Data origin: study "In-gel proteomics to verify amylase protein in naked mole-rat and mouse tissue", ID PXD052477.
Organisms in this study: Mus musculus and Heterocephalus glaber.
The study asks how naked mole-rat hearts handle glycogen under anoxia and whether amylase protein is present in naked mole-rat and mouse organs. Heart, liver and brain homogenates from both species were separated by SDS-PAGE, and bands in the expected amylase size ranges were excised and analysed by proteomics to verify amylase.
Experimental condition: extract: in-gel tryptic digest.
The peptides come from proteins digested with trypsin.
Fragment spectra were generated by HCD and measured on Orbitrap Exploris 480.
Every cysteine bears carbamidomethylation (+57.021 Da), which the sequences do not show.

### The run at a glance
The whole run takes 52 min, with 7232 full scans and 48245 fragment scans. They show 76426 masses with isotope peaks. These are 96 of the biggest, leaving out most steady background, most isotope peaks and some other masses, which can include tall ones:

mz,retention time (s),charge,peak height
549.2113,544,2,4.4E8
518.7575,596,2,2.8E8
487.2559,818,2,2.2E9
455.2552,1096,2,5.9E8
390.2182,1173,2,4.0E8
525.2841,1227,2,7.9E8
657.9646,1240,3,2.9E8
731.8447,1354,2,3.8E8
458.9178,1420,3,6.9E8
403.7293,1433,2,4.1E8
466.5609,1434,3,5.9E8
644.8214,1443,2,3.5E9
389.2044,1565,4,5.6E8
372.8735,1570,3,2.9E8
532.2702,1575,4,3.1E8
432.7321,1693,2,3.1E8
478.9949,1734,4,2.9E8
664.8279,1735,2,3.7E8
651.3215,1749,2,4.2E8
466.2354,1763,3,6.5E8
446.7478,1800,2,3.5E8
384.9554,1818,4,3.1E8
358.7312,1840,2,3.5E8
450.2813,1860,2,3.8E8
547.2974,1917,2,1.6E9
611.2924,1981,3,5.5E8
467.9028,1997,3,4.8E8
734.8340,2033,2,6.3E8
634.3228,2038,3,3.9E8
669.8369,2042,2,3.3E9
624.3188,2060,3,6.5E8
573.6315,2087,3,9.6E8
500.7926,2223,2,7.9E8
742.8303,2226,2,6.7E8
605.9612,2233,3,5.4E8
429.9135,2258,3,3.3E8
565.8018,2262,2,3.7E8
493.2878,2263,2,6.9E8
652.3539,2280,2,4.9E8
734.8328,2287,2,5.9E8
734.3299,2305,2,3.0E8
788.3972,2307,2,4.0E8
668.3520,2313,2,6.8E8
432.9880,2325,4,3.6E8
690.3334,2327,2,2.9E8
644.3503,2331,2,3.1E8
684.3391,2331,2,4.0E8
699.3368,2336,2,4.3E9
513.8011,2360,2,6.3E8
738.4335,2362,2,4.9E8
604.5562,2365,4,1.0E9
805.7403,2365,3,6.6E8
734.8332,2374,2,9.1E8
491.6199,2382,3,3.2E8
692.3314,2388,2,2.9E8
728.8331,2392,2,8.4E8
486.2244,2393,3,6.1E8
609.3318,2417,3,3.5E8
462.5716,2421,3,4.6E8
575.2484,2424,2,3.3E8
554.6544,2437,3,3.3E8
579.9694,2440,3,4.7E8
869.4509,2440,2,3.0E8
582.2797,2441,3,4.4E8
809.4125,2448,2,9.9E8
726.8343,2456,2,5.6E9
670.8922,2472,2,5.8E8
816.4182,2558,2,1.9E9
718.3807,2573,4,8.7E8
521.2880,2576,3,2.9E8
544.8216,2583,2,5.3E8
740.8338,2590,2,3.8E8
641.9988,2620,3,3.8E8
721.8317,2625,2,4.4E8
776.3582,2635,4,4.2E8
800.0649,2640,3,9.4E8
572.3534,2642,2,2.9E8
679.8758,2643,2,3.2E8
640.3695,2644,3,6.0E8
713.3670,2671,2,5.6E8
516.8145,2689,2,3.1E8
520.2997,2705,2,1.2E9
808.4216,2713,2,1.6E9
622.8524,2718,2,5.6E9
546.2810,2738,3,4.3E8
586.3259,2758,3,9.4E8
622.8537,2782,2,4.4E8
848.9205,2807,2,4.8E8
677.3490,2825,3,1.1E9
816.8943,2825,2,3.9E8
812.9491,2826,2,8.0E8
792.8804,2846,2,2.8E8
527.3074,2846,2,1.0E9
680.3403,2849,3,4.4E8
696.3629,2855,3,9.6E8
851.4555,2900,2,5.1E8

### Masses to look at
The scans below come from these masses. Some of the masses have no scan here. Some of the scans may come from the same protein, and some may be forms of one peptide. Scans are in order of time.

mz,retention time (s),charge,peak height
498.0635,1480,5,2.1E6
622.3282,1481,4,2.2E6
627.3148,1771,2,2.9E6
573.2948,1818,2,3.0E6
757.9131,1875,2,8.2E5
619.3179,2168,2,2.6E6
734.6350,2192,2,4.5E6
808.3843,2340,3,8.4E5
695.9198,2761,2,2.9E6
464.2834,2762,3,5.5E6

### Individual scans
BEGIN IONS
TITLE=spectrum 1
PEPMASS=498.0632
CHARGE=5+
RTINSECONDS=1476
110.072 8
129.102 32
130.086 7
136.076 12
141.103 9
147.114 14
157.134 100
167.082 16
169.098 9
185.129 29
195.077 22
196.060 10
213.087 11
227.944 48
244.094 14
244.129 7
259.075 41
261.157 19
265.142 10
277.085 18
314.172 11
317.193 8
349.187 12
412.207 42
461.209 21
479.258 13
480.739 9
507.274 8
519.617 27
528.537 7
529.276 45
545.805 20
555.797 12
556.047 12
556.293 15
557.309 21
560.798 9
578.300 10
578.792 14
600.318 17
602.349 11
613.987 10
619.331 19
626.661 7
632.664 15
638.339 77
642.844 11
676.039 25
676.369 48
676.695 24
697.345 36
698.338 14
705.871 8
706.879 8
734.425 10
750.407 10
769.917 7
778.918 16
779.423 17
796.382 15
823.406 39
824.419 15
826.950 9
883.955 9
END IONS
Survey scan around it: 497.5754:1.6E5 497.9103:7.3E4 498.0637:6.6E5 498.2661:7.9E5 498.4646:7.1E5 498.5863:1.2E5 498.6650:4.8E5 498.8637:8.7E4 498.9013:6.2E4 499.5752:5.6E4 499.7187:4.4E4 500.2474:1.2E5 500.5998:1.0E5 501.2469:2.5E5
Annotation: 147.114 is y1 +K, 261.157 is y2 +N, 823.406 is y7, 412.207 is y7++, 480.739 is y8++ +H, 578.792 is y10++ +PV, 642.844 is y11++ +K, 750.407 is y13++ +SK, 778.918 is y14++ +G, 519.617 is y14+++, 557.309 is y15+++ +L, 600.318 is y16+++ +E, 619.331 is y17+++ +G, 638.339 is y18+++ +G, 676.039 is y19+++ +L, 185.129 is b2 +AI, 314.172 is b3 +E, 461.209 is b4 +M[Oxidation], 129.102 is y1-H2O, 130.086 is y1-NH3, 244.129 is y2-NH3, 769.917 is y14-H2O++, 826.950 is y15-NH3++, 705.871 is b14-NH3++, 157.134 is a2, 244.094 is int GGE, 259.075 is int EM[Oxidation]-H2O, 277.085 is int EM[Oxidation], 110.072 is imm. H, 676.369 is y19+++ isotope, 779.423 is y14++ isotope
Top hit: AIEM[Oxidation]LGGELGSKKPVHPNDHVNK (0.99)
Protein: Fumarate hydratase, mitochondrial (Fh, P97807, Mus musculus)

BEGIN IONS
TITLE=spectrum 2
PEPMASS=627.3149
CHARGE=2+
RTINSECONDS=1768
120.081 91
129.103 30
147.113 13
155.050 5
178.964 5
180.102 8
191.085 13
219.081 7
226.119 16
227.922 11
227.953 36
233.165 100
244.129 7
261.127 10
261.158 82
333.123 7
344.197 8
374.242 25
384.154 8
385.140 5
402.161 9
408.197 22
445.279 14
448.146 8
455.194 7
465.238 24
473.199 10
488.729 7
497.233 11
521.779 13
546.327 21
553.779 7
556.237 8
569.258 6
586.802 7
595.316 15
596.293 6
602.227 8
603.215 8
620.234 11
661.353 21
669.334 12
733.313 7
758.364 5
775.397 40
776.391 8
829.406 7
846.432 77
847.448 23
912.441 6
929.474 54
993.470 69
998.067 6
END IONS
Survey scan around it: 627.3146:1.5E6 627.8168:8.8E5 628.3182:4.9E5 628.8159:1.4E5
Annotation: 147.113 is y1 +K, 374.242 is y3 +IN, 445.279 is y4 +A, 546.327 is y5 +T, 661.353 is y6 +D, 775.397 is y7 +N, 846.432 is y8 +A, 497.233 is y9++ +M[Oxidation], 553.779 is y10++ +L, 261.158 is b2 +FL, 408.197 is b3 +M[Oxidation], 993.470 is b9, 129.103 is y1-H2O, 244.129 is y2-NH3, 758.364 is y7-NH3, 829.406 is y8-NH3, 929.474 is y9-CH4SO, 465.238 is y9-CH4SO++, 488.729 is y9-NH3++, 521.779 is y10-CH4SO++, 344.197 is b3-CH4SO, 233.165 is a2, 595.316 is precursor-CH4SO++, 191.085 is int M[Oxidation]A-CO, 219.081 is int M[Oxidation]A, 261.127 is int LM[Oxidation], 333.123 is int M[Oxidation]AN, 402.161 is int ANDT, 120.081 is imm. F
Top hit: FLM[Oxidation]ANDTAINK (0.99)
Protein: unspecific monooxygenase (GW7_17486, G5AW16, Heterocephalus glaber)

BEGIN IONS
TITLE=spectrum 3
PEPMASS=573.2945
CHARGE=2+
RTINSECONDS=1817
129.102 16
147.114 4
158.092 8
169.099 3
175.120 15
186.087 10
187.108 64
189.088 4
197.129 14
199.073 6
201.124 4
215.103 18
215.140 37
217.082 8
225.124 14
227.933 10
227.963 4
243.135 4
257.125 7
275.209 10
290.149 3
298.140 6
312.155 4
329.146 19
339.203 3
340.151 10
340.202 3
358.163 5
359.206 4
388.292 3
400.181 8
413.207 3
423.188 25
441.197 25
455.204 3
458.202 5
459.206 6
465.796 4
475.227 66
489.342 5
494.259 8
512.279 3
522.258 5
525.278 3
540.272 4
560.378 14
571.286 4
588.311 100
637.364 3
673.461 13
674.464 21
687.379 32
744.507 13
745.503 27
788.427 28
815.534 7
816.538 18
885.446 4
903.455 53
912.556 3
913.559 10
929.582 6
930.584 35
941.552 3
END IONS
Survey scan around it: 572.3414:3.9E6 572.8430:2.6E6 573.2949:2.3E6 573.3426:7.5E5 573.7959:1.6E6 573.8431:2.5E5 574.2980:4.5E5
Annotation: 175.120 is y1 +R, 290.149 is y2 +D, 475.227 is y4 +GQ, 588.311 is y5 +I, 687.379 is y6 +V, 788.427 is y7 +T, 903.455 is y8 +D, 243.135 is b2 +EL, 358.163 is b3 +D, 459.206 is b4 +T, 158.092 is y1-NH3, 458.202 is y4-NH3, 571.286 is y5-NH3, 885.446 is y8-H2O, 225.124 is b2-H2O, 340.151 is b3-H2O, 441.197 is b4-H2O, 540.272 is b5-H2O, 215.140 is a2, 186.087 is int GQ, 189.088 is int DT-CO, 199.073 is int DT-H2O, 201.124 is int TV, 217.082 is int DT
Top hit: ELDTVIGQDR (0.99)
Protein: unspecific monooxygenase (GW7_17486, G5AW16, Heterocephalus glaber)

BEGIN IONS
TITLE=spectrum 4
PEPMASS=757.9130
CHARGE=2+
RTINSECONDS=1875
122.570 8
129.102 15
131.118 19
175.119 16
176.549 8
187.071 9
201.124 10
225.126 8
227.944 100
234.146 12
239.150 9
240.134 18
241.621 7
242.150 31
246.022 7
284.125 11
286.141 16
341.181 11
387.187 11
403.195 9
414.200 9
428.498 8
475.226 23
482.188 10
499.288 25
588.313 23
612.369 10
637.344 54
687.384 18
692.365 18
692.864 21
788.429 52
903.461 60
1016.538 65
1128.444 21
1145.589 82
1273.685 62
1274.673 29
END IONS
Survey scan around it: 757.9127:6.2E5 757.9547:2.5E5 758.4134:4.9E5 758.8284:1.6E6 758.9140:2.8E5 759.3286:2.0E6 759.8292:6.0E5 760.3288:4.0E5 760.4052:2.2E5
Compared with scan 3, the neutral mass is about 369.24 Da heavier. Shared peaks include scan 3's y1, y4, y5, y6, y7 and y8. Moved by the same mass: that scan's b2 to 612.369 (b5 here).
Annotation: 175.119 is y1 +R, 475.226 is y4 +GQD, 588.313 is y5 +I, 687.384 is y6 +V, 788.429 is y7 +T, 903.461 is y8 +D, 1016.538 is y9 +L, 1145.589 is y10 +E, 1273.685 is y11 +K, 637.344 is y11++, 242.150 is b2 +IQ, 499.288 is b4 +KE, 612.369 is b5 +L, 692.365 is y12-H2O++, 692.864 is y12-NH3++, 225.126 is b2-NH3, 201.124 is int TV, 414.200 is int IGQD
Top hit: IQKELDTVIGQDR (0.99)
Protein: unspecific monooxygenase (GW7_17486, G5AW16, Heterocephalus glaber)

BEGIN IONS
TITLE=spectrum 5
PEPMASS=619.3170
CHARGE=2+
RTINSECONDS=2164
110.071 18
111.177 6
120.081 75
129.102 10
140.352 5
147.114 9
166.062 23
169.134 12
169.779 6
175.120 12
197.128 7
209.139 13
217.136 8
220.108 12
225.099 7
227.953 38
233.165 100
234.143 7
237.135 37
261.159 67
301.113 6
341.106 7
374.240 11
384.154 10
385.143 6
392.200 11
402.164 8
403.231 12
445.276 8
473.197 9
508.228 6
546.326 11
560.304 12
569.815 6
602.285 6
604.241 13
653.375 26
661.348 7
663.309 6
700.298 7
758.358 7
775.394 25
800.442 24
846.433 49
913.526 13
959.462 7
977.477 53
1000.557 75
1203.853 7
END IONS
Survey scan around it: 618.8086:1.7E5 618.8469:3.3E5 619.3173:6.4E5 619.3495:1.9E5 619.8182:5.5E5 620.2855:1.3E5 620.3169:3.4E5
Against scan 2, this peptide measures about 16.00 Da lighter. Shared peaks include scan 2's b2, y1, y3, y4, y5, y6, y7 and y8. Moved by the same mass: that scan's b3 to 392.200, b9 to 977.477.
Annotation: 147.114 is y1 +K, 374.240 is y3 +IN, 445.276 is y4 +A, 546.326 is y5 +T, 661.348 is y6 +D, 775.394 is y7 +N, 846.433 is y8 +A, 261.159 is b2 +FL, 392.200 is b3 +M, 977.477 is b9, 129.102 is y1-H2O, 959.462 is b9-H2O, 233.165 is a2, 301.113 is int AND, 402.164 is int ANDT, 120.081 is imm. F
Top hit: FLMANDTAINK (0.99)
Protein: unspecific monooxygenase (GW7_17486, G5AW16, Heterocephalus glaber)

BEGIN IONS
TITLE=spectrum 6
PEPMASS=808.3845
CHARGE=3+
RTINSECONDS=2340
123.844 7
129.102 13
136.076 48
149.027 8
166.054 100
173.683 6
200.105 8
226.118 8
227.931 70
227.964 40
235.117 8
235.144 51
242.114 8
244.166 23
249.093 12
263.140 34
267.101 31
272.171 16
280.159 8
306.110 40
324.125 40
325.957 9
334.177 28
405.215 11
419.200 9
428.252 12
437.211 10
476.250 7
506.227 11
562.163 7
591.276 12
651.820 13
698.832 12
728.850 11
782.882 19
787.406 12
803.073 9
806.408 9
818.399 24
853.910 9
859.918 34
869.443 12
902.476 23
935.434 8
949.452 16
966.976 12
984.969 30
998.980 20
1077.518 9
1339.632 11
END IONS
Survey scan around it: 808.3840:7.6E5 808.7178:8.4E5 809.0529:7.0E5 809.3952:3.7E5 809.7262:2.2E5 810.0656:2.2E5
Annotation: 166.054 is y1 +M[Oxidation], 267.101 is y2 +T, 324.125 is y3 +G, 437.211 is y4 +I, 263.140 is b2 +VY, 334.177 is b3 +A, 405.215 is b4 +A, 476.250 is b5 +A, 591.276 is b6 +D, 1339.632 is b12, 698.832 is b13++ +G, 782.882 is b15++ +PA, 818.399 is b16++ +A, 249.093 is y2-H2O, 306.110 is y3-H2O, 419.200 is y4-H2O, 506.227 is y5-H2O, 859.918 is b17-H2O++, 984.969 is b19-H2O++, 235.144 is a2, 226.118 is int GPA, 136.076 is imm. Y
Top hit: VYAAADPYHHTIGPAATYSIGTM[Oxidation] (0.99)
Protein: RNA binding protein fox-1 homolog (Rbfox3, A0AAX6RJS5, Heterocephalus glaber)

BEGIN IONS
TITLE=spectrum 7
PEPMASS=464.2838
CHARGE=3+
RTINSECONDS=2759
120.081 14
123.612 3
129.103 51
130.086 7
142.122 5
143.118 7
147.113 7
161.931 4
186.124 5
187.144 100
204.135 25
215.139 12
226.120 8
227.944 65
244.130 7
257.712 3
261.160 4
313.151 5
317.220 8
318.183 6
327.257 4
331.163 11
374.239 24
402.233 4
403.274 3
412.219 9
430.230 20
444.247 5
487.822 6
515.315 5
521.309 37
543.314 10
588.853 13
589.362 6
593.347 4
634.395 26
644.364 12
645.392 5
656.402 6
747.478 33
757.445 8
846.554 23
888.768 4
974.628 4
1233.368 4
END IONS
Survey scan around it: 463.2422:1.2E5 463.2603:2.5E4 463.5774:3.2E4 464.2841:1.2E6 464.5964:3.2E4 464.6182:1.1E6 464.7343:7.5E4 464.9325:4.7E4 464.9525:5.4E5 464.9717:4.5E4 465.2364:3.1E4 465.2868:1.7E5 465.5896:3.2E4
Annotation: 147.113 is y1 +K, 204.135 is y2 +G, 317.220 is y3 +L, 374.239 is y4 +G, 521.309 is y5 +F, 261.160 is y5++, 634.395 is y6 +L, 747.478 is y7 +L, 846.554 is y8 +V, 974.628 is y9 +K, 487.822 is y9++, 588.853 is y11++ +SD, 645.392 is y12++ +L, 215.139 is b2 +TL, 644.364 is b6, 757.445 is b7 +L, 129.103 is y1-H2O, 130.086 is y1-NH3, 186.124 is y2-H2O, 187.144 is a2, 244.130 is int DK, 313.151 is int SDK-H2O, 318.183 is int LFG, 331.163 is int SDK, 430.230 is int SDKV, 444.247 is int LSDK, 120.081 is imm. F
Top hit: TLSDKVLLFGLGK (0.99)
Protein: unspecific monooxygenase (GW7_17486, G5AW16, Heterocephalus glaber)

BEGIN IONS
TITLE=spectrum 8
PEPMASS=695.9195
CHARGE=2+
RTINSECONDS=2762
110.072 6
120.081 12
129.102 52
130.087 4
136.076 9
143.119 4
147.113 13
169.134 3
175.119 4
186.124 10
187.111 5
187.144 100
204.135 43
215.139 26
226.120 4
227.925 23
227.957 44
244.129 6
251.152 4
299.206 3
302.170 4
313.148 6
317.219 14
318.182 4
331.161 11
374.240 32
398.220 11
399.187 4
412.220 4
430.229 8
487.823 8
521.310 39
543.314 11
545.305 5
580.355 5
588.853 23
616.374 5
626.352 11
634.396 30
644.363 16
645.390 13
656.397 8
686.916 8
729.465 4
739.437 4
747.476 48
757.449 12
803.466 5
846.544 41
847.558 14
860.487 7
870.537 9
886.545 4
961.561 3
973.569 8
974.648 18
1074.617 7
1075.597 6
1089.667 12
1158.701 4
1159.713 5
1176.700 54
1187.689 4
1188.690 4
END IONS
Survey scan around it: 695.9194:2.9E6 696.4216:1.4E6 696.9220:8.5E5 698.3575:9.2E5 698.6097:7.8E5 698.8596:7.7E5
The same neutral mass as scan 7, at another charge and at about the same time. The peaks in common include scan 7's y5, y6, y7, y8, y9, y9++, y11++ and y12++.
Annotation: 147.113 is y1 +K, 204.135 is y2 +G, 317.219 is y3 +L, 374.240 is y4 +G, 521.310 is y5 +F, 634.396 is y6 +L, 747.476 is y7 +L, 846.544 is y8 +V, 974.648 is y9 +K, 487.823 is y9++, 1089.667 is y10 +D, 1176.700 is y11 +S, 588.853 is y11++, 645.390 is y12++ +L, 215.139 is b2 +TL, 302.170 is b3 +S, 644.363 is b6 +DKV, 757.449 is b7 +L, 870.537 is b8 +L, 1074.617 is b10 +FG, 129.102 is y1-H2O, 130.087 is y1-NH3, 186.124 is y2-H2O, 187.111 is y2-NH3, 299.206 is y3-H2O, 1158.701 is y11-H2O, 399.187 is b4-H2O, 626.352 is b6-H2O, 739.437 is b7-H2O, 187.144 is a2, 686.916 is precursor-H2O++, 244.129 is int DK, 313.148 is int SDK-H2O, 318.182 is int LFG, 331.161 is int SDK, 430.229 is int SDKV, 120.081 is imm. F, 1159.713 is y11-H2O isotope
Top hit: TLSDKVLLFGLGK (0.99)
Protein: unspecific monooxygenase (GW7_17486, G5AW16, Heterocephalus glaber)

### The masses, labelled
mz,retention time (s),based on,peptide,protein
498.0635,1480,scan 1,AIEM[Oxidation]LGGELGSKKPVHPNDHVNK,Fh
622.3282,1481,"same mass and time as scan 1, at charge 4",AIEM[Oxidation]LGGELGSKKPVHPNDHVNK,Fh
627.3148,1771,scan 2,FLM[Oxidation]ANDTAINK,unspecific monooxygenase (G5AW16)
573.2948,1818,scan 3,ELDTVIGQDR,unspecific monooxygenase (G5AW16)
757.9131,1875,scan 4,IQKELDTVIGQDR,unspecific monooxygenase (G5AW16)
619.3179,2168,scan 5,FLMANDTAINK,unspecific monooxygenase (G5AW16)
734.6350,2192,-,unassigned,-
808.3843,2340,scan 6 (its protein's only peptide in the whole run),VYAAADPYHHTIGPAATYSIGTM[Oxidation],Rbfox3 (rests on one peptide)
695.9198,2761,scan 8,TLSDKVLLFGLGK,unspecific monooxygenase (G5AW16)
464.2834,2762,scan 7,TLSDKVLLFGLGK,unspecific monooxygenase (G5AW16)

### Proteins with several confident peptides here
- Scans 2, 3, 4, 5, 7 and 8: 4 peptides of unspecific monooxygenase (GW7_17486, G5AW16, Heterocephalus glaber). These scans cover residues 98-110 and 158-181 of its 257 residues.